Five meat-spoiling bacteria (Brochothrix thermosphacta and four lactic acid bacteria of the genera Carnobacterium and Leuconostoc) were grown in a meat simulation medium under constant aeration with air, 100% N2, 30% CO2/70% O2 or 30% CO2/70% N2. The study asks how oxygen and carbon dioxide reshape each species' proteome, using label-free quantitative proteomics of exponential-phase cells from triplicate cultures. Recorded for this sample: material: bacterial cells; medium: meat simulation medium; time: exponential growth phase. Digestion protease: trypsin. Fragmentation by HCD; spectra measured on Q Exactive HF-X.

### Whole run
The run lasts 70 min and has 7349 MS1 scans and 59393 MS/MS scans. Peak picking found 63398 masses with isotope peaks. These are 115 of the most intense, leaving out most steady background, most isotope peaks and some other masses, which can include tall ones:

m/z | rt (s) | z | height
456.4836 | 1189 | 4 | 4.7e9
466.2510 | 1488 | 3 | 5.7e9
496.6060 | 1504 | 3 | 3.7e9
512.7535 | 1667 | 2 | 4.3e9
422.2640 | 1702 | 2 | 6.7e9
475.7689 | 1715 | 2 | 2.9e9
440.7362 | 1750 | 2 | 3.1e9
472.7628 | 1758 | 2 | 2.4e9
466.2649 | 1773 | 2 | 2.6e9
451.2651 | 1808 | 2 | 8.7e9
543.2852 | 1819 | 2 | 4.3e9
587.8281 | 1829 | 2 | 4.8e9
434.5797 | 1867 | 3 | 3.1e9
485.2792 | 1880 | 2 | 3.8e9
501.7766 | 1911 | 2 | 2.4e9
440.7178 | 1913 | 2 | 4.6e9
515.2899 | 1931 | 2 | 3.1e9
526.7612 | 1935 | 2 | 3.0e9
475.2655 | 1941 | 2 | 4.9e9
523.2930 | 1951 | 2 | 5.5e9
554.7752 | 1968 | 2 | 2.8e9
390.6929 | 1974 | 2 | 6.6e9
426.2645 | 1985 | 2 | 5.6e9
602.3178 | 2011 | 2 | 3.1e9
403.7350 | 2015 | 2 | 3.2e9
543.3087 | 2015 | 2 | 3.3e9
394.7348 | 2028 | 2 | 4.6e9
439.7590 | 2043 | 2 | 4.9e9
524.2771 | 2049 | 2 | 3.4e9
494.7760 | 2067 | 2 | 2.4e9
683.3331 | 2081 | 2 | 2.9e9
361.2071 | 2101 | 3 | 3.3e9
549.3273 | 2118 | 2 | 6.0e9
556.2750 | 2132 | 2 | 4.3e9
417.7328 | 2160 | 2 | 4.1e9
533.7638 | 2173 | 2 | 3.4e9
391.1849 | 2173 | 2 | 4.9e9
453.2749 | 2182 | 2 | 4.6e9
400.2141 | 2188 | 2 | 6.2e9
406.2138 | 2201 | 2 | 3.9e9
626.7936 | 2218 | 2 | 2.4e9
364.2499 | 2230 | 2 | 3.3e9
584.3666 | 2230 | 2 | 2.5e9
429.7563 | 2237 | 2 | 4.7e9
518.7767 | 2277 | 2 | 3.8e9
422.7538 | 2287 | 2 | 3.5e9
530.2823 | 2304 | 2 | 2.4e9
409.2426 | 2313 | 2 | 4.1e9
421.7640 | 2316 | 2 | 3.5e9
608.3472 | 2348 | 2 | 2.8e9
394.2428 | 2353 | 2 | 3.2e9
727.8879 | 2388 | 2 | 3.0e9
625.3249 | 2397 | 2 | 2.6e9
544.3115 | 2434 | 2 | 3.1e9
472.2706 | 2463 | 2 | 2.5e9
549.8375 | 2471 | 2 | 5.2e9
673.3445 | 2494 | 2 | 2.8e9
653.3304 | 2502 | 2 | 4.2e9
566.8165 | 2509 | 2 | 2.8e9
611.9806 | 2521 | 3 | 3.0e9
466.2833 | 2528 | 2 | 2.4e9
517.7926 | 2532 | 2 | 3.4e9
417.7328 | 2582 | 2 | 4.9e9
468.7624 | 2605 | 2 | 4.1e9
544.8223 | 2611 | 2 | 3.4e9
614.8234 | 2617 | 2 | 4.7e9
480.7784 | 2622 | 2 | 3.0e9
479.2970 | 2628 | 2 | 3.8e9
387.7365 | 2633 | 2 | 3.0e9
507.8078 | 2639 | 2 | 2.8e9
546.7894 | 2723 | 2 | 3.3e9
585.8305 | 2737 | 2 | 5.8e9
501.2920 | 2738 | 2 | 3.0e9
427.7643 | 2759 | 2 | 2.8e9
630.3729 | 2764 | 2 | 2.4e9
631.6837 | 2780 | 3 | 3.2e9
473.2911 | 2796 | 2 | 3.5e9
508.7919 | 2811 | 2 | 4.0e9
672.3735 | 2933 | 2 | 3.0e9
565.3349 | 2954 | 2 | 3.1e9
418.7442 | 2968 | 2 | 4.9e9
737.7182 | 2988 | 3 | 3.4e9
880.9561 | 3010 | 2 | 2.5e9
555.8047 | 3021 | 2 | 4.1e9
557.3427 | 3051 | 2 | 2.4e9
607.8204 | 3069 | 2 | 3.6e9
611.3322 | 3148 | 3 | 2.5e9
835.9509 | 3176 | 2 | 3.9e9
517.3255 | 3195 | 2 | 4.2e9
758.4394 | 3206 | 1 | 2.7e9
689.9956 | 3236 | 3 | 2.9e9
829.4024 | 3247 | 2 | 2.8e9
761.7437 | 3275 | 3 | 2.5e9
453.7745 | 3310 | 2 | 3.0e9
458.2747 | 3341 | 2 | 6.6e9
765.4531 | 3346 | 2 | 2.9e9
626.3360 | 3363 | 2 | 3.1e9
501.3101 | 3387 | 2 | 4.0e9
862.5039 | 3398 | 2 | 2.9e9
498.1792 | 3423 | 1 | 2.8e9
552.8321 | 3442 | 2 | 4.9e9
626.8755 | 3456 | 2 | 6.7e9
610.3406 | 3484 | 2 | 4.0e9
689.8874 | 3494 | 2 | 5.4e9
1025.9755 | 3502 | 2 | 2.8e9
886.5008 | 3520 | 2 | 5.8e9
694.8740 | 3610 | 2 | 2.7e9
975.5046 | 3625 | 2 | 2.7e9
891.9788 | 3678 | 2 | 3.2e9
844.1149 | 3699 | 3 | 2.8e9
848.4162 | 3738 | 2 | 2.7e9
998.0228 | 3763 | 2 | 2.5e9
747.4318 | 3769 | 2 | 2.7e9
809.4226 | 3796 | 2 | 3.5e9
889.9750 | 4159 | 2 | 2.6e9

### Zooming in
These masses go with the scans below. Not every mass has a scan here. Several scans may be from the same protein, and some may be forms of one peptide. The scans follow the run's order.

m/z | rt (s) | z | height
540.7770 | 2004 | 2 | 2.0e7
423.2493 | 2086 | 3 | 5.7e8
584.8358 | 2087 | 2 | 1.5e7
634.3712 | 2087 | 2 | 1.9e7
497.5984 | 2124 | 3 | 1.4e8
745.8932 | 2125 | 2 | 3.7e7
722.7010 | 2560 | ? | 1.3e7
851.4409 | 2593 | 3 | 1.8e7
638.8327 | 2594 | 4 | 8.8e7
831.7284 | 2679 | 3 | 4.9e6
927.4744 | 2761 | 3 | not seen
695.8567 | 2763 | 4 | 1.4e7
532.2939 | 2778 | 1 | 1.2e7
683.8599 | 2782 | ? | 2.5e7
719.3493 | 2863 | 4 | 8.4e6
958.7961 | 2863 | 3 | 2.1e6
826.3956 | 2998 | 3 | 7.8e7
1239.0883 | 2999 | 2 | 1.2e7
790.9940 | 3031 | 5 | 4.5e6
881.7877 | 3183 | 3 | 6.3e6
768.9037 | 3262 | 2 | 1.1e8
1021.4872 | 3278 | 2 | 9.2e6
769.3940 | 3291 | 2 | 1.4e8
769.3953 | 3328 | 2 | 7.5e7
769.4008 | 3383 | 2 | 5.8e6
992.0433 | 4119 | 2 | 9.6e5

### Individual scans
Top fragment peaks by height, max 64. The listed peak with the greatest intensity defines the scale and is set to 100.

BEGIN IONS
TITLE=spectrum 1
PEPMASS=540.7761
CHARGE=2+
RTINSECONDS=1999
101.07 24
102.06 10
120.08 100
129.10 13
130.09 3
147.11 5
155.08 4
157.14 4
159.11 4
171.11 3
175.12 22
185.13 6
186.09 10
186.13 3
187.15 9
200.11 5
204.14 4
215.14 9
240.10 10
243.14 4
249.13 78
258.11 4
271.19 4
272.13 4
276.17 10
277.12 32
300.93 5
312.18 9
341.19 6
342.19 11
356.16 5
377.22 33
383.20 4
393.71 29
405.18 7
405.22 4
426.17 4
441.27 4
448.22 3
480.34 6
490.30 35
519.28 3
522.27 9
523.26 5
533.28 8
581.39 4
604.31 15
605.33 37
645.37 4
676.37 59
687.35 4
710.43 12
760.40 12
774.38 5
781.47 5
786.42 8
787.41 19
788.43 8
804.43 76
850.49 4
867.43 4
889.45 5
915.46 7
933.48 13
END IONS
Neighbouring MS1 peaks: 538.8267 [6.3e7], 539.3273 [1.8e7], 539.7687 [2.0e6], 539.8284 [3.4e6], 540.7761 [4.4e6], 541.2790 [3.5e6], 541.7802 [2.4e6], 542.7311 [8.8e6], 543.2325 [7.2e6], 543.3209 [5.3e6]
What it could be:
1) FEQADITTR, 99%
Source protein: Elongation factor P (efp, A0A9Q3SXD3)
Ions assigned:
101.07	immonium Q
102.06	immonium E
120.08	immonium F
175.12	y(1)
187.15	int(IT-CO)
200.11	int(QA)
215.14	int(IT)
240.10	int(EQ-H2O)
249.13	a(2)
258.11	int(EQ)
276.17	y(2)
277.12	b(2)
377.22	y(3)
393.71	y(7)-H2O²⁺
405.18	b(3)
490.30	y(4)
605.33	y(5)
676.37	y(6)
786.42	y(7)-H2O
787.41	y(7)-NH3
804.43	y(7)
915.46	y(8)-H2O
933.48	y(8)

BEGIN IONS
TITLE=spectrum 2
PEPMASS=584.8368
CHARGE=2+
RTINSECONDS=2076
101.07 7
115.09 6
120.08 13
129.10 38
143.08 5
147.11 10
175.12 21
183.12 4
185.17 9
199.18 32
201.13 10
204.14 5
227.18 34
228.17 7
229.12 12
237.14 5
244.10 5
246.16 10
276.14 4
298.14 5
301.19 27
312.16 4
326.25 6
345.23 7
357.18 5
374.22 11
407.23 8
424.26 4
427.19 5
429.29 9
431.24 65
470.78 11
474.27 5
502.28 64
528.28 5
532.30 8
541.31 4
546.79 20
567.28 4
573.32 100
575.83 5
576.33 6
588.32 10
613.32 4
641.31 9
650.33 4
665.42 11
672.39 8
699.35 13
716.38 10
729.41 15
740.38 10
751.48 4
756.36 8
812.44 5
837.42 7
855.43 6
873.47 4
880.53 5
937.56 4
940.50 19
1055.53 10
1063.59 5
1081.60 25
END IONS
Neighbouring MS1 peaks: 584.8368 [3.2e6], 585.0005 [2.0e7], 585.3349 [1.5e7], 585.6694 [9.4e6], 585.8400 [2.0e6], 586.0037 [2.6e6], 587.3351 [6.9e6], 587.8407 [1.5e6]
What it could be:
1) LDFQHVKPGK, 99%
Source protein: Elongation factor P (efp, A0A9Q3SXD3)
Ions assigned:
101.07	immonium Q
120.08	immonium F
129.10	y(1)-H2O
147.11	y(1)
201.13	a(2)
204.14	y(2)
229.12	b(2)
301.19	y(3)
429.29	y(4)
470.78	y(8)²⁺
575.83	p-H2O²⁺
576.33	p-NH3²⁺
613.32	a(5)
641.31	b(5)
665.42	y(6)
740.38	b(6)

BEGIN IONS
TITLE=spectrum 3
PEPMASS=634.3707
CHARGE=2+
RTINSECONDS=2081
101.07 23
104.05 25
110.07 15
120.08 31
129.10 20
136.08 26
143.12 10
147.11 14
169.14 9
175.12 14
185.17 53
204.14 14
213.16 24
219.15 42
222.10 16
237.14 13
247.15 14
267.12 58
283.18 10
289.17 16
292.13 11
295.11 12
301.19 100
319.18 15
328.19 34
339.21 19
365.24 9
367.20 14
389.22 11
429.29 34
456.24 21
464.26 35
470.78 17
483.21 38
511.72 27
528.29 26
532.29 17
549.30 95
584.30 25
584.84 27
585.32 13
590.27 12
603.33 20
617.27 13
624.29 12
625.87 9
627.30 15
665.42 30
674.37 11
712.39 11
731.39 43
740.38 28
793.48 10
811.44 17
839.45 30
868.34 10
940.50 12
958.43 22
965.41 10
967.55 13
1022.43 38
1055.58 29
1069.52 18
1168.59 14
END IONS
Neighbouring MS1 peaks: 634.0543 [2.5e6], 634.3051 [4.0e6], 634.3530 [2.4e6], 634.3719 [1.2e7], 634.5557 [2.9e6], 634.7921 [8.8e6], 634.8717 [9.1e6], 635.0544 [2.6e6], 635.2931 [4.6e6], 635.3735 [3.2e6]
Against scan 2, the neutral mass is about 99.07 Da heavier. The two peak together, so the shorter may have broken off the longer in the ion source. Recurring here: that scan's y(1), y(2), y(3), y(4) and y(6). Moved by the same mass: scan 2's b(2) to 328.19 (b(3) here), b(5) to 740.38 (b(6) here), b(6) to 839.45 (b(7) here).
What it could be:
1) VLDFQHVKPGK, 99%
Source protein: Elongation factor P (efp, A0A9Q3SXD3)
Ions assigned:
101.07	immonium Q
110.07	immonium H
120.08	immonium F
129.10	y(1)-H2O
147.11	y(1)
185.17	a(2)
204.14	y(2)
213.16	b(2)
283.18	y(3)-H2O
301.19	y(3)
328.19	b(3)
429.29	y(4)
528.29	y(9)²⁺
584.84	y(10)²⁺
665.42	y(6)
712.39	a(6)
740.38	b(6)
793.48	y(7)
839.45	b(7)
967.55	b(8)
1055.58	y(9)

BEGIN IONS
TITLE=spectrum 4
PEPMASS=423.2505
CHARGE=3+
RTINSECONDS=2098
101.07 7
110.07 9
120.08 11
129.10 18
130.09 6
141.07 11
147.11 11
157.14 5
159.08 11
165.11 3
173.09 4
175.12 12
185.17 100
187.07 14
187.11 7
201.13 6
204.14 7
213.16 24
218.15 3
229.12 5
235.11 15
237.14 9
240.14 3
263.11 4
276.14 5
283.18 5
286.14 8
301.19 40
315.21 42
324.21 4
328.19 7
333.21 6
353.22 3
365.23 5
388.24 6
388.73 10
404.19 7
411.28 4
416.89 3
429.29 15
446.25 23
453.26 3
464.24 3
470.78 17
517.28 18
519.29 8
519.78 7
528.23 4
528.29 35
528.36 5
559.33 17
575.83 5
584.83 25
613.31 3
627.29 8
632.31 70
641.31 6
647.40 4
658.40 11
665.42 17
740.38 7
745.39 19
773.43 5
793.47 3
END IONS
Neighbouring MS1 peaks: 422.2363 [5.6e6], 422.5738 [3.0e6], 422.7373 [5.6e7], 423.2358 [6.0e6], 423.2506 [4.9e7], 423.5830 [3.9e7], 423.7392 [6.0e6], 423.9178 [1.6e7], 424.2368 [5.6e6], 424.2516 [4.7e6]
The same neutral mass as scan 3, in a different charge state and at about the same time. The peaks in common include that scan's y(1), y(2), y(3), y(4), y(6), y(7), y(9)²⁺ and y(10)²⁺.
What it could be:
1) VLDFQHVKPGK, 99%
Source protein: Elongation factor P (efp, A0A9Q3SXD3)
Ions assigned:
101.07	immonium Q
110.07	immonium H
120.08	immonium F
129.10	y(1)-H2O
130.09	y(1)-NH3
147.11	y(1)
185.17	a(2)
187.11	y(2)-NH3
201.13	int(LD-CO)
204.14	y(2)
213.16	b(2)
229.12	int(LD)
235.11	int(DF-CO)
237.14	int(HV)
263.11	int(DF)
276.14	int(FQ)
283.18	y(3)-H2O
301.19	y(3)
328.19	b(3)
333.21	y(6)²⁺
365.23	int(HVK)
388.73	y(7)-NH3²⁺
411.28	y(4)-H2O
429.29	y(4)
470.78	y(8)²⁺
519.29	y(9)-H2O²⁺
519.78	y(9)-NH3²⁺
528.23	int(DFQH)
528.29	y(9)²⁺
528.36	y(5)
575.83	y(10)-H2O²⁺
584.83	y(10)²⁺
665.42	y(6)
740.38	b(6)
793.47	y(7)

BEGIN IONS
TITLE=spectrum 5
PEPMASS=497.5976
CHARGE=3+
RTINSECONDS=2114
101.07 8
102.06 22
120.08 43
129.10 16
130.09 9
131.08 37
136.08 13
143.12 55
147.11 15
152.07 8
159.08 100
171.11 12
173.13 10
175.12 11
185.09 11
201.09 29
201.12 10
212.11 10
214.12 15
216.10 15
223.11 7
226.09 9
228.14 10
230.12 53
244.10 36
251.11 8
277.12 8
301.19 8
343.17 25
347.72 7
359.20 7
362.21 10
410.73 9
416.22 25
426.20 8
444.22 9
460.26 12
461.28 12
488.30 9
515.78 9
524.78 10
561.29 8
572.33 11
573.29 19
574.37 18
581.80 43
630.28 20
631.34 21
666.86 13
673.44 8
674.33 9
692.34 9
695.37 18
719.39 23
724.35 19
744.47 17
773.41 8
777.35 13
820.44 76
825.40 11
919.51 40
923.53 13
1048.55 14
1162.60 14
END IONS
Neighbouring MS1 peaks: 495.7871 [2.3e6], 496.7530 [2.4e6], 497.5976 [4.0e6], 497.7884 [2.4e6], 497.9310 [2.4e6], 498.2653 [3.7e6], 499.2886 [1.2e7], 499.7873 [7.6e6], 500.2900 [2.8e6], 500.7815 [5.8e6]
What it could be:
1) TGAVNEVTFRPGDK, 99%
Source protein: Elongation factor P (efp, A0A9Q3SXD3)
Ions assigned:
102.06	immonium E
120.08	immonium F
129.10	y(1)-H2O
130.09	y(1)-NH3
131.08	a(2)
143.12	int(AV-CO)
147.11	y(1)
159.08	b(2)
171.11	int(AV)
173.13	int(VT-CO)
201.12	int(VT)
212.11	b(3)-H2O
214.12	int(VN)
216.10	int(NE-CO)
226.09	int(NE-H2O)
228.14	int(GAV)
230.12	b(3)
244.10	int(NE)
343.17	int(VNE)
410.73	y(7)²⁺
416.22	y(4)
426.20	b(5)-NH3
444.22	int(NEVT)
460.26	y(8)²⁺
515.78	y(9)-H2O²⁺
524.78	y(9)²⁺
573.29	y(10)-NH3²⁺
581.80	y(10)²⁺
631.34	y(11)²⁺
666.86	y(12)²⁺
695.37	y(13)²⁺
719.39	y(6)
820.44	y(7)
919.51	y(8)
1048.55	y(9)
1162.60	y(10)

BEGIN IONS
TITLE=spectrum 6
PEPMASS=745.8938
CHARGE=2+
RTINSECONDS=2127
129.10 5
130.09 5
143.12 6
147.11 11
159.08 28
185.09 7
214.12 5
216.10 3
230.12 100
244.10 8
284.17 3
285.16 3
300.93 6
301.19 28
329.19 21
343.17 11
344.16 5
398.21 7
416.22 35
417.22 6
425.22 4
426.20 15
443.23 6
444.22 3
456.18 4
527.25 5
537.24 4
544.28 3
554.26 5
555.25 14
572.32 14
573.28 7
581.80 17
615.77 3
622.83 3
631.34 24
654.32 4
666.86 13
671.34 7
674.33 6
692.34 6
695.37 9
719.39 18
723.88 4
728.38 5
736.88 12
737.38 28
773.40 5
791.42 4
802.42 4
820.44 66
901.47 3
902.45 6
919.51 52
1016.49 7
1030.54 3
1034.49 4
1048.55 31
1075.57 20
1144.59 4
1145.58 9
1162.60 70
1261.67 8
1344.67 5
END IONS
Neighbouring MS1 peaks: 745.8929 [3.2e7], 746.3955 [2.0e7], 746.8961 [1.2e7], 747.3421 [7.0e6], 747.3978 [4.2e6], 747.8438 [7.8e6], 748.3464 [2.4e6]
Same neutral mass as scan 5, at another charge and at about the same time. The peaks in common include scan 5's y(7), y(8), y(9), y(10), y(10)²⁺, y(11)²⁺, y(12)²⁺ and y(13)²⁺.
What it could be:
1) TGAVNEVTFRPGDK, 99%
Source protein: Elongation factor P (efp, A0A9Q3SXD3)
Ions assigned:
129.10	y(1)-H2O
130.09	y(1)-NH3
147.11	y(1)
159.08	b(2)
214.12	int(VN)
216.10	int(NE-CO)
230.12	b(3)
244.10	int(NE)
285.16	int(AVN)
301.19	a(4)
329.19	b(4)
343.17	int(VNE)
398.21	y(4)-H2O
416.22	y(4)
425.22	b(5)-H2O
426.20	b(5)-NH3
443.23	b(5)
554.26	b(6)-H2O
555.25	b(6)-NH3
572.32	y(5)
581.80	y(10)²⁺
622.83	y(11)-NH3²⁺
631.34	y(11)²⁺
654.32	b(7)-NH3
666.86	y(12)²⁺
671.34	b(7)
695.37	y(13)²⁺
719.39	y(6)
736.88	p-H2O²⁺
737.38	p-NH3²⁺
820.44	y(7)
919.51	y(8)
1030.54	y(9)-H2O
1048.55	y(9)
1075.57	b(10)
1144.59	y(10)-H2O
1145.58	y(10)-NH3
1162.60	y(10)
1261.67	y(11)
1344.67	b(13)

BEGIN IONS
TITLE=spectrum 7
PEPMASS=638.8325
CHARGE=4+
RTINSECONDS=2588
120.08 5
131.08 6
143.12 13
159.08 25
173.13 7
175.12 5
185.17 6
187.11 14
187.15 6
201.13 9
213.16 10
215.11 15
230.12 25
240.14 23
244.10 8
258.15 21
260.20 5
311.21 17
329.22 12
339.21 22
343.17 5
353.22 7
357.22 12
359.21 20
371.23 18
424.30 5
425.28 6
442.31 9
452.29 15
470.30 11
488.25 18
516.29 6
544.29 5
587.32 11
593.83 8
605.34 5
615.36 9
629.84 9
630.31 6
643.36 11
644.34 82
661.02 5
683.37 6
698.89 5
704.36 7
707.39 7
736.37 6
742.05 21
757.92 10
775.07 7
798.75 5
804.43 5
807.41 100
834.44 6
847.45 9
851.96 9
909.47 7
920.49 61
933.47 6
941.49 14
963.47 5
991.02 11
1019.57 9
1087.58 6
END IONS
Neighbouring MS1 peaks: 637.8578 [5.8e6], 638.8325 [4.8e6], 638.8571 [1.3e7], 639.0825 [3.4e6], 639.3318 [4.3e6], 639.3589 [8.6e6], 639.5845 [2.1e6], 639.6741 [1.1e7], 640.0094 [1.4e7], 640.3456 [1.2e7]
Against scan 5, this peptide measures about 1061.53 Da heavier. The peaks in common include that scan's b(2) and b(3). Moved by the same mass, divided by the ion's charge: scan 5's y(7)²⁺ to 941.49 (y(16)²⁺ here), y(8)²⁺ to 991.02 (y(17)²⁺ here).
What it could be:
1) TGAVNEVTFRPGDKFEQADITTR, 90%
Source protein: Elongation factor P (efp, A0A9Q3SXD3)
Ions assigned:
120.08	immonium F
131.08	a(2)
159.08	b(2)
175.12	y(1)
230.12	b(3)
343.17	int(VNE)
359.21	y(3)-H2O
587.32	y(5)-H2O
605.34	y(5)
661.02	y(17)³⁺
742.05	y(19)³⁺
775.07	y(20)³⁺
798.75	y(21)³⁺
804.43	y(7)
933.47	y(8)
941.49	y(16)²⁺
991.02	y(17)²⁺

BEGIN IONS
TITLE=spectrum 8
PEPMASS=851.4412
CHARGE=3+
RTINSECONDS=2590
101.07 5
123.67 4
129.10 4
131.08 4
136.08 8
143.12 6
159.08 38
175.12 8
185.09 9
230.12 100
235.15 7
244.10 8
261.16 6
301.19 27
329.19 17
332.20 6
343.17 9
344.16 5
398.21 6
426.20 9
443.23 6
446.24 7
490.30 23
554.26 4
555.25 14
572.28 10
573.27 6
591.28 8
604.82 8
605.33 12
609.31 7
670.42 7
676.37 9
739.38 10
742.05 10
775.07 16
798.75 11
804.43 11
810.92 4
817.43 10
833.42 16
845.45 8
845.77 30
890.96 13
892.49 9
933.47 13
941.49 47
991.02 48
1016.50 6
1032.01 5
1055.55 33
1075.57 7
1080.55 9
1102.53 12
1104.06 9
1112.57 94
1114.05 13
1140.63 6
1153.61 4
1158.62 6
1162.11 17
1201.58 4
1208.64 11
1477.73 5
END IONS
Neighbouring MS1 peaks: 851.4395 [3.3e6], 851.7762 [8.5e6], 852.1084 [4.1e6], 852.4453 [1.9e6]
Same neutral mass as scan 7, at another charge and at about the same time. Shared peaks include that scan's y(1), y(5), y(7), y(8), y(16)²⁺, y(17)²⁺, y(20)³⁺ and y(21)³⁺.
What it could be:
1) TGAVNEVTFRPGDKFEQADITTR, 99%
Source protein: Elongation factor P (efp, A0A9Q3SXD3)
Ions assigned:
101.07	immonium Q
131.08	a(2)
159.08	b(2)
175.12	y(1)
230.12	b(3)
244.10	int(NE)
301.19	a(4)
329.19	b(4)
343.17	int(VNE)
398.21	int(PGDK)
426.20	b(5)-NH3
443.23	b(5)
490.30	y(4)
554.26	b(6)-H2O
555.25	b(6)-NH3
572.28	b(6)
604.82	y(10)²⁺
605.33	y(5)
676.37	y(6)
739.38	y(13)²⁺
775.07	y(20)³⁺
798.75	y(21)³⁺
804.43	y(7)
817.43	y(14)²⁺
845.77	p-NH3³⁺
890.96	y(15)²⁺
933.47	y(8)
941.49	y(16)²⁺
991.02	y(17)²⁺
1032.01	b(19)²⁺
1055.55	y(18)²⁺
1075.57	b(10)
1080.55	y(9)
1104.06	y(19)-NH3²⁺
1112.57	y(19)²⁺
1162.11	y(20)²⁺
1208.64	y(10)

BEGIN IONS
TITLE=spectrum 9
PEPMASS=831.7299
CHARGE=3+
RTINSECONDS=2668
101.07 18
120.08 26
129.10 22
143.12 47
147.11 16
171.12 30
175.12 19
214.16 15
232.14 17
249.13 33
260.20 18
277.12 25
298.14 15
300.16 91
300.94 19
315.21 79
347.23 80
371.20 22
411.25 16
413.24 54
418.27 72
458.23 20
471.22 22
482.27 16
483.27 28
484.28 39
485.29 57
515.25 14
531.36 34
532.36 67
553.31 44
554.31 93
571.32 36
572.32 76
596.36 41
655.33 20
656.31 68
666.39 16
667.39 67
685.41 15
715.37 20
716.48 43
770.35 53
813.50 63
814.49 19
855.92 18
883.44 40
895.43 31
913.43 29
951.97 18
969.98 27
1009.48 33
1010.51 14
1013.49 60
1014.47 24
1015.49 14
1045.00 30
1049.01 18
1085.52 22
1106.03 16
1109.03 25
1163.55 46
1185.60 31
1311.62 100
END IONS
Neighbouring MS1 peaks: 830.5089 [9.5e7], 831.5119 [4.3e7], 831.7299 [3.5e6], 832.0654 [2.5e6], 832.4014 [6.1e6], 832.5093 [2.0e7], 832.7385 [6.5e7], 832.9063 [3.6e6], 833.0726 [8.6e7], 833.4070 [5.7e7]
What it could be:
1) FEQADITTRPM(ox)SYLYAENDGR, 90%
Source protein: Elongation factor P (efp, A0A9Q3SXD3)
Ions assigned:
101.07	immonium Q
120.08	immonium F
175.12	y(1)
232.14	y(2)
249.13	a(2)
277.12	b(2)
770.35	b(13)-NH3²⁺
895.43	y(15)²⁺
951.97	y(16)²⁺
1009.48	y(17)²⁺
1045.00	y(18)²⁺
1109.03	y(19)²⁺

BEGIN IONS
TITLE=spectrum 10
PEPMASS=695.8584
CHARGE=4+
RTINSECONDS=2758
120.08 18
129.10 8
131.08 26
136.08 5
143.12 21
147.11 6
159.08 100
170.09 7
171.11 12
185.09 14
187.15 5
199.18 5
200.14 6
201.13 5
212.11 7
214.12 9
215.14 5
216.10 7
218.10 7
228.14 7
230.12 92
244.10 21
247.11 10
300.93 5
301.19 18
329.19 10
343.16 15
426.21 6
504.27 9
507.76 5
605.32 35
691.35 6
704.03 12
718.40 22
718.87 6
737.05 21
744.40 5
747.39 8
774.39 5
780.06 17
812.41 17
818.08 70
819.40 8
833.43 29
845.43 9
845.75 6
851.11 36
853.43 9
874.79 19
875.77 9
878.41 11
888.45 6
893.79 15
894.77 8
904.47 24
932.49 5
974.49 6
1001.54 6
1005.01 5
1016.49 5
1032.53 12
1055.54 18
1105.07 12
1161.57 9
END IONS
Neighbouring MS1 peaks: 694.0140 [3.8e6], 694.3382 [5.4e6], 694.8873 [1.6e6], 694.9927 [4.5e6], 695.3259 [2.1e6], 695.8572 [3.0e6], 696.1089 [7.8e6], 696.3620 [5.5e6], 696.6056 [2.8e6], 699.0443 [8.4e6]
Compared with scan 8, this peptide measures about 228.10 Da heavier. Recurring here: scan 8's b(2), b(3) and b(4). Moved by the same mass: scan 8's y(4) to 718.40 (y(6) here), y(5) to 833.43 (y(7) here), y(6) to 904.47 (y(8) here), y(7) to 1032.53 (y(9) here), y(8) to 1161.57 (y(10) here).
What it could be:
1) TGAVNEVTFRPGDKFEQADITTRPM, 99%
Source protein: Elongation factor P (efp, A0A9Q3SXD3)
Ions assigned:
120.08	immonium F
131.08	a(2)
143.12	int(AV-CO)
159.08	b(2)
171.11	int(AV)
187.15	int(IT-CO)
201.13	int(VT)
212.11	b(3)-H2O
214.12	int(VN)
215.14	int(IT)
216.10	int(NE-CO)
228.14	int(GAV)
230.12	b(3)
244.10	int(NE)
247.11	y(2)
301.19	a(4)
329.19	b(4)
343.16	int(VNE)
426.21	b(5)-NH3
504.27	y(4)
507.76	y(9)-H2O²⁺
605.32	y(5)
691.35	p-H2O⁴⁺
704.03	y(18)³⁺
718.40	y(6)
718.87	y(12)²⁺
737.05	y(19)³⁺
780.06	y(20)³⁺
818.08	y(21)³⁺
833.43	y(7)
845.43	b(23)³⁺
851.11	y(22)³⁺
853.43	y(15)²⁺
874.79	y(23)³⁺
893.79	y(24)³⁺
904.47	y(8)
974.49	b(18)²⁺
1005.01	y(17)²⁺
1032.53	y(9)
1055.54	y(18)²⁺
1105.07	y(19)²⁺
1161.57	y(10)

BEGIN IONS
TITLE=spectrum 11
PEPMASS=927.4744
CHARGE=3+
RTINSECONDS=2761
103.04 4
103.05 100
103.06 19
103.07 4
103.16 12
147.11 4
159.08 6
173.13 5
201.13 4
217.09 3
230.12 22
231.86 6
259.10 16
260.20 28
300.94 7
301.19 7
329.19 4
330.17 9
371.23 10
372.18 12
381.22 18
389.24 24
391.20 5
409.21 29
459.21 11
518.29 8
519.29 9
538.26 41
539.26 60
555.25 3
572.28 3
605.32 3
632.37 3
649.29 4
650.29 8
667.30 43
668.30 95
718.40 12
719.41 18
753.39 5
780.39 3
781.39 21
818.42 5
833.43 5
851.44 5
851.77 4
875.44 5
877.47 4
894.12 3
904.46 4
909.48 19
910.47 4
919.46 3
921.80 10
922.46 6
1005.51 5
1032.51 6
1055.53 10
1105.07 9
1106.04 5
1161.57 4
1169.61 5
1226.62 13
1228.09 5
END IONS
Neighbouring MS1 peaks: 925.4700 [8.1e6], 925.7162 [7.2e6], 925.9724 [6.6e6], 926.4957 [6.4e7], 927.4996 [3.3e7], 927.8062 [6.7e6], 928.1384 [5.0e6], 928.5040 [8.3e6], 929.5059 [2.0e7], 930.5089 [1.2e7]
Same neutral mass as scan 10, in a different charge state and at about the same time. Shared peaks include that scan's y(5), y(6), y(7), y(8), y(9), y(10), y(18)²⁺ and y(19)²⁺.
What it could be:
1) TGAVNEVTFRPGDKFEQADITTRPM, 90%
Source protein: Elongation factor P (efp, A0A9Q3SXD3)
Ions assigned:
159.08	b(2)
230.12	b(3)
301.19	a(4)
329.19	b(4)
555.25	b(6)-NH3
572.28	y(10)-H2O²⁺
605.32	y(5)
718.40	y(6)
833.43	y(7)
904.46	y(8)
919.46	b(9)
921.80	p-NH3³⁺
922.46	y(16)-H2O²⁺
1032.51	y(9)
1055.53	y(18)²⁺
1105.07	y(19)²⁺
1161.57	y(10)
1169.61	y(20)²⁺
1226.62	y(21)²⁺

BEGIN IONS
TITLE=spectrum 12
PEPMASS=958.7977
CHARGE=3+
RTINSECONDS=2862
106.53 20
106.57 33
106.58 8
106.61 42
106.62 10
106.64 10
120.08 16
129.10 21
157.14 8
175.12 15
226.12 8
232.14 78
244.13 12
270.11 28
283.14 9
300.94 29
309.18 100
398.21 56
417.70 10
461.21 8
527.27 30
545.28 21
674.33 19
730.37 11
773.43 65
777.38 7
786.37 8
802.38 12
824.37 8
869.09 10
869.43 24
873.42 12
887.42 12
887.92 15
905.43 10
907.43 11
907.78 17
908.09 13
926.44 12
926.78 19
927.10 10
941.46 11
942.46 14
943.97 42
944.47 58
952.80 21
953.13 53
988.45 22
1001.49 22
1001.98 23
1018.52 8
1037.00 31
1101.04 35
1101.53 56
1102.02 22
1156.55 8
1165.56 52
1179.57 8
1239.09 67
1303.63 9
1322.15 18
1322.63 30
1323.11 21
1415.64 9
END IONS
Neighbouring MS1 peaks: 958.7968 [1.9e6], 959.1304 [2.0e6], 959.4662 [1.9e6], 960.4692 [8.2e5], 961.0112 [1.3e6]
What it could be:
1) PGDKFEQADITTRPMSYLYAENDGR, 99%
Source protein: Elongation factor P (efp, A0A9Q3SXD3)
Ions assigned:
120.08	immonium F
175.12	y(1)
232.14	y(2)
244.13	int(DK)
270.11	b(3)
398.21	b(4)
461.21	y(4)
527.27	b(5)-H2O
545.28	b(5)
674.33	b(6)
730.37	b(13)²⁺
777.38	y(13)-H2O²⁺
786.37	y(13)²⁺
802.38	b(7)
824.37	y(7)
869.09	y(22)³⁺
869.43	y(22)³⁺ M+1
873.42	b(8)
887.42	y(15)²⁺
887.92	b(16)²⁺
907.43	y(23)³⁺
943.97	y(16)²⁺
944.47	y(16)²⁺ M+1
952.80	p-H2O³⁺
953.13	p-NH3³⁺
988.45	b(9)
1001.49	y(17)²⁺
1037.00	y(18)²⁺
1101.04	y(19)²⁺
1101.53	b(10)
1156.55	y(20)-H2O²⁺
1165.56	y(20)²⁺
1239.09	y(21)²⁺
1303.63	b(12)
1415.64	y(12)

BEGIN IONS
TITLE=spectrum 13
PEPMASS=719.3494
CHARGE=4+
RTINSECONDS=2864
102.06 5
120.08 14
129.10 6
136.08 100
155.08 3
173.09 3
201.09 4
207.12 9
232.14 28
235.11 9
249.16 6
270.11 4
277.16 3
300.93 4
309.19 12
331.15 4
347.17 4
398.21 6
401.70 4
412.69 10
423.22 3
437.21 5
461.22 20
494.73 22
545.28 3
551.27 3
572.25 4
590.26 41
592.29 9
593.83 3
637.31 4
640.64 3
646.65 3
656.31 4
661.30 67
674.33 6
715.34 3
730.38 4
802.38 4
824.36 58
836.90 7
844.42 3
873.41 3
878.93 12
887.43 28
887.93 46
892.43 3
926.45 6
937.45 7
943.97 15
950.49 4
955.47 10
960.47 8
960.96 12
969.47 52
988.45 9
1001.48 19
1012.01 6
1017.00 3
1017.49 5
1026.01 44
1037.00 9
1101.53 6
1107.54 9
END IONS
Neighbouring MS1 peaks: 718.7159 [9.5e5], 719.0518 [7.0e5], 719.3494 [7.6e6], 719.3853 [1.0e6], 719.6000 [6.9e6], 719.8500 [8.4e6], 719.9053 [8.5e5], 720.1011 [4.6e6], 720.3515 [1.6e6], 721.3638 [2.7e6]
Same neutral mass as scan 12, in a different charge state and at about the same time. The peaks in common include scan 12's b(16)²⁺, y(2), y(4), y(7), y(15)²⁺, y(16)²⁺, y(17)²⁺ and y(18)²⁺.
What it could be:
1) PGDKFEQADITTRPMSYLYAENDGR, 99%
Source protein: Elongation factor P (efp, A0A9Q3SXD3)
Ions assigned:
102.06	immonium E
120.08	immonium F
136.08	immonium Y
155.08	b(2)
173.09	int(AE-CO)
201.09	int(AE)
207.12	int(YA-CO)
232.14	y(2)
235.11	int(YA)
249.16	int(YL-CO)
270.11	b(3)
277.16	int(YL)
331.15	y(6)²⁺
347.17	y(3)
398.21	b(4)
401.70	b(7)²⁺
412.69	y(7)²⁺
437.21	b(8)²⁺
461.22	y(4)
494.73	b(9)²⁺
545.28	b(5)
551.27	b(10)²⁺
572.25	y(5)-H2O
590.26	y(5)
592.29	b(16)³⁺
646.65	b(17)³⁺
656.31	b(6)-H2O
661.30	y(6)
674.33	b(6)
730.38	b(13)²⁺
802.38	b(7)
824.36	y(7)
836.90	y(14)²⁺
844.42	b(15)²⁺
873.41	b(8)
878.93	b(16)-H2O²⁺
887.43	y(15)²⁺
887.93	b(16)²⁺
926.45	y(24)³⁺
937.45	y(8)
943.97	y(16)²⁺
960.47	b(17)-H2O²⁺
960.96	b(17)-NH3²⁺
969.47	b(17)²⁺
988.45	b(9)
1001.48	y(17)²⁺
1017.00	b(18)-H2O²⁺
1017.49	b(18)-NH3²⁺
1026.01	b(18)²⁺
1037.00	y(18)²⁺
1101.53	b(10)
1107.54	b(19)²⁺

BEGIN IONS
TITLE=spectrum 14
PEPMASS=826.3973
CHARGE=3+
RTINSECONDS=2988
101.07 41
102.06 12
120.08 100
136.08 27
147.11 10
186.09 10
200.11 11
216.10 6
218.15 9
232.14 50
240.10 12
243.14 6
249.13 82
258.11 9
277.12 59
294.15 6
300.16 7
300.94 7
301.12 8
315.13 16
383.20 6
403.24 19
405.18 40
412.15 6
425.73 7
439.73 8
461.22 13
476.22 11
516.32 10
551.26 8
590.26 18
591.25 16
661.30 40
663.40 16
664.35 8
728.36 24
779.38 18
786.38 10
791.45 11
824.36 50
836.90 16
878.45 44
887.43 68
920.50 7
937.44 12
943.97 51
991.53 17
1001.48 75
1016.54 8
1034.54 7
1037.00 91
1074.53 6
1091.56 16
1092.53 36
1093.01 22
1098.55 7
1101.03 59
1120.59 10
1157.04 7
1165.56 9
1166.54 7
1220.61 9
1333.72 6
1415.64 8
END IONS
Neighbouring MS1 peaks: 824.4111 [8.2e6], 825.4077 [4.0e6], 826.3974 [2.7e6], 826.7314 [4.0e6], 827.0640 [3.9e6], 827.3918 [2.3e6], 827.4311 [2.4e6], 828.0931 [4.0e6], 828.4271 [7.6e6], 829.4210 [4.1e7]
Relative to scan 9, the neutral mass is about 16.00 Da lighter. Recurring here: scan 9's b(2) and y(2). Moved by the same mass, divided by the ion's charge: scan 9's y(15)²⁺ to 887.43, y(16)²⁺ to 943.97, y(17)²⁺ to 1001.48, y(18)²⁺ to 1037.00, y(19)²⁺ to 1101.03.
What it could be:
1) FEQADITTRPMSYLYAENDGR, 99%
Source protein: Elongation factor P (efp, A0A9Q3SXD3)
Ions assigned:
101.07	immonium Q
102.06	immonium E
120.08	immonium F
136.08	immonium Y
200.11	int(QA)
232.14	y(2)
240.10	int(EQ-H2O)
249.13	a(2)
258.11	int(EQ)
277.12	b(2)
300.16	int(ADI)
315.13	int(QAD)
405.18	b(3)
461.22	y(4)
476.22	b(4)
590.26	y(5)
591.25	b(5)
661.30	y(6)
786.38	y(13)²⁺
824.36	y(7)
836.90	y(14)²⁺
887.43	y(15)²⁺
937.44	y(8)
943.97	y(16)²⁺
1001.48	y(17)²⁺
1037.00	y(18)²⁺
1092.53	y(19)-NH3²⁺
1101.03	y(19)²⁺
1157.04	y(20)-NH3²⁺
1165.56	y(20)²⁺
1415.64	y(12)

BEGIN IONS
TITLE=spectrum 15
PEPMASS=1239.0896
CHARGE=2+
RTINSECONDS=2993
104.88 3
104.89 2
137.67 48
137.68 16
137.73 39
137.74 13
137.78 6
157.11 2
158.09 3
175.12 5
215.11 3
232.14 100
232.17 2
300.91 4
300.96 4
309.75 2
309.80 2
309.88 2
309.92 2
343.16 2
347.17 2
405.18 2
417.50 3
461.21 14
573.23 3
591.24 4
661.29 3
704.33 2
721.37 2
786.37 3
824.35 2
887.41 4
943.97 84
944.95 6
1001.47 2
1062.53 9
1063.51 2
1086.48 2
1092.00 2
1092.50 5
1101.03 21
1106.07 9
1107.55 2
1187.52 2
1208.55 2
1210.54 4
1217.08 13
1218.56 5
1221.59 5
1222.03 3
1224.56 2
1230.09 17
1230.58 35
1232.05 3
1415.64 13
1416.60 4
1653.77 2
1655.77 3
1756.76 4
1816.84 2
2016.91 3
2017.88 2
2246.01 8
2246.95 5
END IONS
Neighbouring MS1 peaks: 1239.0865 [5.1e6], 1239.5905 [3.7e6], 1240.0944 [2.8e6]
Same neutral mass as scan 14, in a different charge state and at about the same time. The peaks in common include that scan's y(6), y(7), y(12), y(13)²⁺, y(15)²⁺, y(16)²⁺, y(17)²⁺ and y(19)²⁺.
What it could be:
1) FEQADITTRPMSYLYAENDGR, 99%
Source protein: Elongation factor P (efp, A0A9Q3SXD3)
Ions assigned:
157.11	y(1)-H2O
158.09	y(1)-NH3
175.12	y(1)
215.11	y(2)-NH3
232.14	y(2)
347.17	y(3)
405.18	b(3)
461.21	y(4)
573.23	b(5)-H2O
591.24	b(5)
661.29	y(6)
704.33	b(6)
786.37	y(13)²⁺
824.35	y(7)
887.41	y(15)²⁺
943.97	y(16)²⁺
1001.47	y(17)²⁺
1062.53	b(9)
1092.00	y(19)-H2O²⁺
1092.50	y(19)-NH3²⁺
1101.03	y(19)²⁺
1187.52	y(10)
1230.58	p-NH3²⁺
1415.64	y(12)
1653.77	b(14)
1655.77	y(14)-NH3
1756.76	y(15)-NH3
1816.84	b(15)
2016.91	b(17)
2246.01	b(19)

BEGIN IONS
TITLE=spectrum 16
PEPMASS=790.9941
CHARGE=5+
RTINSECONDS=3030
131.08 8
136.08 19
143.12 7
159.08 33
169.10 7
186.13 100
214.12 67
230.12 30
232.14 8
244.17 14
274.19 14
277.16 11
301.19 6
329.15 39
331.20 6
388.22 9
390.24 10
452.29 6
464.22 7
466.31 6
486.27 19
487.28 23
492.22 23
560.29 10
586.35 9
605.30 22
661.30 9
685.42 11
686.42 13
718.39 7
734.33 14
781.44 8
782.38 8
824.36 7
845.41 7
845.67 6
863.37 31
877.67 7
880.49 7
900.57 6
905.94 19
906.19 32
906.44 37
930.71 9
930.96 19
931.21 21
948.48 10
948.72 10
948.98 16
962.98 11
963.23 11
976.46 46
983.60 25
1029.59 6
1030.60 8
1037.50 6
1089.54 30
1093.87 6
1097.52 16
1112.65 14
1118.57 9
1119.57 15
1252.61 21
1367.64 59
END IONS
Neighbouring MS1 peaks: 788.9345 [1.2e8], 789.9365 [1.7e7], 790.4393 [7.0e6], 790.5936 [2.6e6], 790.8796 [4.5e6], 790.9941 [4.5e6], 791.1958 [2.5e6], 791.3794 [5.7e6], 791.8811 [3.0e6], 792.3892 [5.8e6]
What it could be:
1) TGAVNEVTFRPGDKFEQADITTRPMSYLYAENDGR at M+2, 55%
Source protein: Elongation factor P (efp, A0A9Q3SXD3), if the peptide is right
Ions assigned:
131.08	a(2)
136.08	immonium Y
159.08	b(2)
230.12	b(3)
232.14	y(2)
661.30	y(6)
824.36	y(7)

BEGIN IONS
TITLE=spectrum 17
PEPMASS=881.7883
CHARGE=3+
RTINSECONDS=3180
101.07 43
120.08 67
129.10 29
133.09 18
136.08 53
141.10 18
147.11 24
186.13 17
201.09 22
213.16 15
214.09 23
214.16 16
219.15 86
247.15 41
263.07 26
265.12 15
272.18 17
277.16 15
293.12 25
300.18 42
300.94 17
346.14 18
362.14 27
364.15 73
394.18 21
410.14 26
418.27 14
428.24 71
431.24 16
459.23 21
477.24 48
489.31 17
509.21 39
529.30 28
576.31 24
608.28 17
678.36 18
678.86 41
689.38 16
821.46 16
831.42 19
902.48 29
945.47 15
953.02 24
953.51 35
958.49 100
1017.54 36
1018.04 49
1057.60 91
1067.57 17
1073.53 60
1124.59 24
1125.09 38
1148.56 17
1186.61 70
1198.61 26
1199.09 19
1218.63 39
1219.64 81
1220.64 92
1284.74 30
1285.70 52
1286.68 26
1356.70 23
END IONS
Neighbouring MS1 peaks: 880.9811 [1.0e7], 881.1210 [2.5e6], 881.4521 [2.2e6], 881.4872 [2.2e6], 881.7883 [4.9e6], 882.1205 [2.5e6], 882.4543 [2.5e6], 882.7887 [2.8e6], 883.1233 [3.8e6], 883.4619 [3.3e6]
What it could be:
1) VFM(ox)DVETYEQVNLPDDKIASALK at M+2, 98%
Source protein: Elongation factor P (efp, A0A9Q3SXD3)
Ions assigned:
101.07	immonium Q
120.08	immonium F
129.10	y(1)-H2O
136.08	immonium Y
147.11	y(1)
219.15	a(2)
247.15	b(2)
362.14	int(M(ox)DV)
394.18	b(3)
410.14	int(FM(ox)D)
418.27	y(4)
489.31	y(5)
509.21	b(4)
529.30	y(10)²⁺
608.28	b(5)
902.48	y(16)²⁺
953.02	y(17)²⁺
953.51	y(17)²⁺ M+1
1017.54	y(18)²⁺
1018.04	y(18)²⁺ M+1
1057.60	y(10)
1124.59	y(20)²⁺
1125.09	y(20)²⁺ M+1
1284.74	y(12)

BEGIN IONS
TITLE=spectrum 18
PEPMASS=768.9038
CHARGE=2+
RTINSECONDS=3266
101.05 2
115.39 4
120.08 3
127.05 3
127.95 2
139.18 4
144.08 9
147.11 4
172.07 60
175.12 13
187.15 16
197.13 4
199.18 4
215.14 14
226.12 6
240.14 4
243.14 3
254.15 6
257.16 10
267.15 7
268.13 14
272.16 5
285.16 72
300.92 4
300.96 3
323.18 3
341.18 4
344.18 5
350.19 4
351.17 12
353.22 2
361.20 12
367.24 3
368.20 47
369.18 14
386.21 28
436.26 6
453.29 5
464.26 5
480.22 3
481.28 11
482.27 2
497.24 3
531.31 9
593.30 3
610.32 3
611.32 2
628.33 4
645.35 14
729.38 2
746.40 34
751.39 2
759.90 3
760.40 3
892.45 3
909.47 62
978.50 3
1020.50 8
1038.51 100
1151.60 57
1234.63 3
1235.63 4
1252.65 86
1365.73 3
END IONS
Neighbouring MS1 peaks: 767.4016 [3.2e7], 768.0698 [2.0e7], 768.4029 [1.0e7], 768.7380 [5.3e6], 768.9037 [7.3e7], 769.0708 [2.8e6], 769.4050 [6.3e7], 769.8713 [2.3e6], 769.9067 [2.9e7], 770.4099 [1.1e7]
What it could be:
1) NGLTIEYTNGLWR, 99%
Source protein: Elongation factor P (efp, A0A9Q3SXD3)
Ions assigned:
144.08	a(2)
172.07	b(2)
175.12	y(1)
187.15	int(LT-CO)
197.13	int(LT-H2O)
215.14	int(LT)
243.14	int(IE)
254.15	int(GLT-H2O)
257.16	a(3)
267.15	b(3)-H2O
268.13	b(3)-NH3
272.16	int(GLT)
285.16	b(3)
361.20	y(2)
368.20	b(4)-H2O
369.18	b(4)-NH3
386.21	b(4)
481.28	b(5)-H2O
482.27	b(5)-NH3
531.31	y(4)
610.32	b(6)-H2O
611.32	b(6)-NH3
628.33	b(6)
645.35	y(5)
729.38	y(6)-NH3
746.40	y(6)
759.90	p-H2O²⁺
760.40	p-NH3²⁺
892.45	b(8)
909.47	y(7)
1020.50	y(8)-H2O
1038.51	y(8)
1151.60	y(9)
1234.63	y(10)-H2O
1235.63	y(10)-NH3
1252.65	y(10)
1365.73	y(11)

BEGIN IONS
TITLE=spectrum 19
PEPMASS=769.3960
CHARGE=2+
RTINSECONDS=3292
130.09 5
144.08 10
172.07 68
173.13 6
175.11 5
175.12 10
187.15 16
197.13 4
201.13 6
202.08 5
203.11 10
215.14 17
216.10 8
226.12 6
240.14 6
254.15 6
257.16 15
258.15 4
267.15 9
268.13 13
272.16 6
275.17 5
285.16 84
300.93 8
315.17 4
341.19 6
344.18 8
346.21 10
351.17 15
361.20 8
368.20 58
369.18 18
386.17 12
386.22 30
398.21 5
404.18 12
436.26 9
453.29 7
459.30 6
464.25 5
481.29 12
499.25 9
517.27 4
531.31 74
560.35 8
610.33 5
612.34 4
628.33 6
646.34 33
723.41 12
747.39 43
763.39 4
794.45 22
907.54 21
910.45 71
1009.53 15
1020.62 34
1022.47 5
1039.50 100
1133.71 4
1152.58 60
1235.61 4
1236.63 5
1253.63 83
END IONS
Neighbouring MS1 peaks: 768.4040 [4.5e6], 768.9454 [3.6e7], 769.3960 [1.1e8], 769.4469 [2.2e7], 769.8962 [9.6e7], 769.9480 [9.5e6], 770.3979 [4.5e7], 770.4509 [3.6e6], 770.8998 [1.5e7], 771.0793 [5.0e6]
Compared with scan 18, the neutral mass is about 0.98 Da heavier. Shared peaks include that scan's b(2), b(3), b(6), y(2) and y(4). Moved by the same mass: that scan's y(5) to 646.34, y(6) to 747.39, y(7) to 910.45, y(8) to 1039.50, y(9) to 1152.58.
What it could be:
1) NGLTIEYTN(deam)GLWR, 99%
Source protein: Elongation factor P (efp, A0A9Q3SXD3)
Ions assigned:
144.08	a(2)
172.07	b(2)
187.15	int(LT-CO)
197.13	int(LT-H2O)
215.14	int(LT)
254.15	int(GLT-H2O)
257.16	a(3)
267.15	b(3)-H2O
268.13	b(3)-NH3
272.16	int(GLT)
285.16	b(3)
361.20	y(2)
368.20	b(4)-H2O
369.18	b(4)-NH3
531.31	y(4)
610.33	b(6)-H2O
628.33	b(6)
646.34	y(5)
747.39	y(6)
910.45	y(7)
1022.47	y(8)-NH3
1039.50	y(8)
1152.58	y(9)
1235.61	y(10)-H2O
1253.63	y(10)

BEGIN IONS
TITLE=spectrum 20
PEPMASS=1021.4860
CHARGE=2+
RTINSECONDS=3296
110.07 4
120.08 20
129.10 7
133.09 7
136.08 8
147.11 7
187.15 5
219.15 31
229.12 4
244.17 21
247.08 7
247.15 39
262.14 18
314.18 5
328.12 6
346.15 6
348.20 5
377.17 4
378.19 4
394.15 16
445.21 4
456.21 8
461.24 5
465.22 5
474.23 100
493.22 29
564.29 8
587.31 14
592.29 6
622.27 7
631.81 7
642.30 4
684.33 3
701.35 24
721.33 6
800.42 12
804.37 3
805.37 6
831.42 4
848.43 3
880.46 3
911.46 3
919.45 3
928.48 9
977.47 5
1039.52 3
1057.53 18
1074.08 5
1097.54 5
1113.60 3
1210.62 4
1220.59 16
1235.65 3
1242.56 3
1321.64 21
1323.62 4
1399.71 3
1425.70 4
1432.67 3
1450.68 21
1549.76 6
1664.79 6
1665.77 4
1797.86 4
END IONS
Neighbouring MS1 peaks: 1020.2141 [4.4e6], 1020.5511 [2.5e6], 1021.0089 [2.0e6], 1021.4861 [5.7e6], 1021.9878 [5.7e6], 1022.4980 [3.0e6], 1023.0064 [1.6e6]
What it could be:
1) VFMDVETYEQVNLPDDK, 99%
Source protein: Elongation factor P (efp, A0A9Q3SXD3)
Ions assigned:
120.08	immonium F
129.10	y(1)-H2O
136.08	immonium Y
147.11	y(1)
219.15	a(2)
229.12	int(VE)
247.08	int(MD)
247.15	b(2)
262.14	y(2)
328.12	int(PDD)
346.15	int(MDV)
377.17	y(3)
378.19	b(3)
394.15	int(FMD)
456.21	y(4)-H2O
465.22	a(4)
474.23	y(4)
493.22	b(4)
564.29	a(5)
587.31	y(5)
592.29	b(5)
684.33	y(6)-NH3
701.35	y(6)
721.33	b(6)
800.42	y(7)
804.37	b(7)-H2O
911.46	y(8)-NH3
928.48	y(8)
1039.52	y(9)-H2O
1057.53	y(9)
1220.59	y(10)
1242.56	b(10)
1321.64	y(11)
1323.62	b(11)-H2O
1432.67	y(12)-H2O
1450.68	y(12)
1549.76	y(13)
1664.79	y(14)

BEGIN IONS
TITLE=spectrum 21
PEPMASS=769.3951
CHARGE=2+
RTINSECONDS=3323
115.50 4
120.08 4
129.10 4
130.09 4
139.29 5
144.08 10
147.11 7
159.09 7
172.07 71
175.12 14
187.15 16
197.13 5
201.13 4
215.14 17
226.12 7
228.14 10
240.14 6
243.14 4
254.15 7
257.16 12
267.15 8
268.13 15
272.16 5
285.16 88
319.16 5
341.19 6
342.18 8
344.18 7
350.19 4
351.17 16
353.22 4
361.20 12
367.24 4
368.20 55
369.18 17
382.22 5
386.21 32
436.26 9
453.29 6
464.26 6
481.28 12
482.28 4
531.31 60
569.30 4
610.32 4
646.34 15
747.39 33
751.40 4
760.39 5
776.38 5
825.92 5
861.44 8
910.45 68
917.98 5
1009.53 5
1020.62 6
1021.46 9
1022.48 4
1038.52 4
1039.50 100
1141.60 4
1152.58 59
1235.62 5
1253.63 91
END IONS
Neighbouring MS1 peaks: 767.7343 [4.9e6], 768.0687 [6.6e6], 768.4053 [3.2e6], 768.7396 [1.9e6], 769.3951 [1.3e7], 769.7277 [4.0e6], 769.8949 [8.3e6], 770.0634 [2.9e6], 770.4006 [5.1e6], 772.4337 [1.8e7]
The same precursor as scan 19. The peaks in common include scan 19's y(2), y(4), y(5), y(6), y(7), y(8), y(9) and y(10).
What it could be:
1) NGLTIEYTN(deam)GLWR, 99%
Source protein: Elongation factor P (efp, A0A9Q3SXD3)
Ions assigned:
144.08	a(2)
159.09	immonium W
172.07	b(2)
175.12	y(1)
187.15	int(LT-CO)
197.13	int(LT-H2O)
215.14	int(LT)
243.14	int(IE)
254.15	int(GLT-H2O)
257.16	a(3)
267.15	b(3)-H2O
268.13	b(3)-NH3
272.16	int(GLT)
285.16	b(3)
361.20	y(2)
368.20	b(4)-H2O
369.18	b(4)-NH3
386.21	b(4)
481.28	b(5)-H2O
531.31	y(4)
610.32	b(6)-H2O
646.34	y(5)
747.39	y(6)
760.39	p-H2O²⁺
910.45	y(7)
1022.48	y(8)-NH3
1039.50	y(8)
1152.58	y(9)
1235.62	y(10)-H2O
1253.63	y(10)

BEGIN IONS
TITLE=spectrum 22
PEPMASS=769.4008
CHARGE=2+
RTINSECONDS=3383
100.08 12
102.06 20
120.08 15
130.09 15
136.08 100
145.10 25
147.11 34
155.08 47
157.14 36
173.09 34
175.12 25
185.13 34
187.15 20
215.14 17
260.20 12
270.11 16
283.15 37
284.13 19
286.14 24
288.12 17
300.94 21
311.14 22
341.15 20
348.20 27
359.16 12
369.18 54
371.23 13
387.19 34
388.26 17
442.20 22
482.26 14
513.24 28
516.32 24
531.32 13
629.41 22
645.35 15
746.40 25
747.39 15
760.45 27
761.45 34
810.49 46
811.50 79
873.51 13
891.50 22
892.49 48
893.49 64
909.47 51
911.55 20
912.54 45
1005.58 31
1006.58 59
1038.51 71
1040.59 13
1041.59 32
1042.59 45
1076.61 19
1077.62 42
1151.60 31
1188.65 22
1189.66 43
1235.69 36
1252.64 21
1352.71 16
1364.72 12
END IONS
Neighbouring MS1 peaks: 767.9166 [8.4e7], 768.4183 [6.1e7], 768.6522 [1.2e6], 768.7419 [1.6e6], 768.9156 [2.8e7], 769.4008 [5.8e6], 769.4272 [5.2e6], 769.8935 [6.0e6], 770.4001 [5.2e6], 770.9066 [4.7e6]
Compared with scan 18, the neutral mass is about 0.99 Da heavier. Recurring here: scan 18's y(1), y(5), y(6), y(7), y(8), y(9) and y(10).
What it could be:
1) N(deam)GLTIEYTNGLWR, 98%
Source protein: Elongation factor P (efp, A0A9Q3SXD3)
Ions assigned:
102.06	immonium E
136.08	immonium Y
175.12	y(1)
286.14	b(3)
369.18	b(4)-H2O
387.19	b(4)
482.26	b(5)-H2O
645.35	y(5)
746.40	y(6)
909.47	y(7)
1038.51	y(8)
1151.60	y(9)
1252.64	y(10)

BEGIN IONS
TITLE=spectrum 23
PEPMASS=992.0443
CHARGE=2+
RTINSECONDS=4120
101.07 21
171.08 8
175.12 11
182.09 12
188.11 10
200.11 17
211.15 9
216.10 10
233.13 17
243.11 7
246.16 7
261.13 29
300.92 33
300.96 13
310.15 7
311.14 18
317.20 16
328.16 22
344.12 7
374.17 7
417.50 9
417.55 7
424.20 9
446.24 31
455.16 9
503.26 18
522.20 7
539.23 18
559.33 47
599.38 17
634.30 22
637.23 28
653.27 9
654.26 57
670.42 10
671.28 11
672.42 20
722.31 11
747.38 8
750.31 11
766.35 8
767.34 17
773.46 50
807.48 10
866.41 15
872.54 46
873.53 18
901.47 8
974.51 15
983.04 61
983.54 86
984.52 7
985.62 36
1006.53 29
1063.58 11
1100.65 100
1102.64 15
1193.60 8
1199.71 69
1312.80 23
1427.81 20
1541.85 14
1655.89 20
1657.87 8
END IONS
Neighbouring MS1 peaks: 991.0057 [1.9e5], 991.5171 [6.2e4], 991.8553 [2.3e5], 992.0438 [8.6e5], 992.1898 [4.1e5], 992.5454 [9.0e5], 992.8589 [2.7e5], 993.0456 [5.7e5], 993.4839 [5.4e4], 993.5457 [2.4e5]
What it could be:
1) QAQNNDLVDIVTIIEAAR, 99%
Source protein: Acetyltransferase, GNAT family (C122C_0547, A0ABP2B1E9)
Ions assigned:
101.07	a(1)
175.12	y(1)
182.09	b(2)-H2O
200.11	b(2)
243.11	int(QN)
246.16	y(2)
310.15	b(3)-H2O
311.14	b(3)-NH3
317.20	y(3)
328.16	b(3)
344.12	int(NND)
424.20	b(4)-H2O
446.24	y(4)
539.23	b(5)-NH3
559.33	y(5)
653.27	b(6)-H2O
654.26	b(6)-NH3
671.28	b(6)
672.42	y(6)
766.35	b(7)-H2O
767.34	b(7)-NH3
773.46	y(7)
866.41	b(8)-NH3
872.54	y(8)
983.04	p-H2O²⁺
983.54	p-NH3²⁺
985.62	y(9)
1100.65	y(10)
1193.60	b(11)-NH3
1199.71	y(11)
1312.80	y(12)
1427.81	y(13)
1541.85	y(14)

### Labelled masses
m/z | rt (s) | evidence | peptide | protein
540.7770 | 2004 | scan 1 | FEQADITTR | efp
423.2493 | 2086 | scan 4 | VLDFQHVKPGK | efp
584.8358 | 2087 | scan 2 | LDFQHVKPGK | efp
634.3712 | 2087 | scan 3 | VLDFQHVKPGK | efp
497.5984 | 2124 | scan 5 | TGAVNEVTFRPGDK | efp
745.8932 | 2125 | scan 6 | TGAVNEVTFRPGDK | efp
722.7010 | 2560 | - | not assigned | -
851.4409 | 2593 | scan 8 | TGAVNEVTFRPGDKFEQADITTR | efp
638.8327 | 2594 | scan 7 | TGAVNEVTFRPGDKFEQADITTR | efp
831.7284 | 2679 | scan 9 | FEQADITTRPM(ox)SYLYAENDGR | efp
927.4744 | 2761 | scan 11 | TGAVNEVTFRPGDKFEQADITTRPM | efp
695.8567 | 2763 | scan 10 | TGAVNEVTFRPGDKFEQADITTRPM | efp
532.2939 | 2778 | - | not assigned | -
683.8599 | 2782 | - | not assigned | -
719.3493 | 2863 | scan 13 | PGDKFEQADITTRPMSYLYAENDGR | efp
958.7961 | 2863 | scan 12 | PGDKFEQADITTRPMSYLYAENDGR | efp
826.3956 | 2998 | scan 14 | FEQADITTRPMSYLYAENDGR | efp
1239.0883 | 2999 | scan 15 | FEQADITTRPMSYLYAENDGR | efp
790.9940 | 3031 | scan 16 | TGAVNEVTFRPGDKFEQADITTRPMSYLYAENDGR at M+2 (uncertain) | efp, if the peptide is right
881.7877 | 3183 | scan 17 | VFM(ox)DVETYEQVNLPDDKIASALK at M+2 | efp
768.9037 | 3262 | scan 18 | NGLTIEYTNGLWR | efp
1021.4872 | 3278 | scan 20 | VFMDVETYEQVNLPDDK | efp
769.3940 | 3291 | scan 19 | NGLTIEYTN(deam)GLWR | efp
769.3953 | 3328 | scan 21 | NGLTIEYTN(deam)GLWR | efp
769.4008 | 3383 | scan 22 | N(deam)GLTIEYTNGLWR | efp
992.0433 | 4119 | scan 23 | QAQNNDLVDIVTIIEAAR | Acetyltransferase, GNAT family (A0ABP2B1E9)

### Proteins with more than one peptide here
- Scans 1, 2, 3, 4, 5, 6, 7, 8, 9, 10, 11, 12, 13, 14, 15, 17, 18, 19, 20, 21 and 22: 11 peptides of Elongation factor P (efp, A0A9Q3SXD3). These scans cover residues 10-33 and 47-104 of its 186 residues. Scan 16 may belong here too.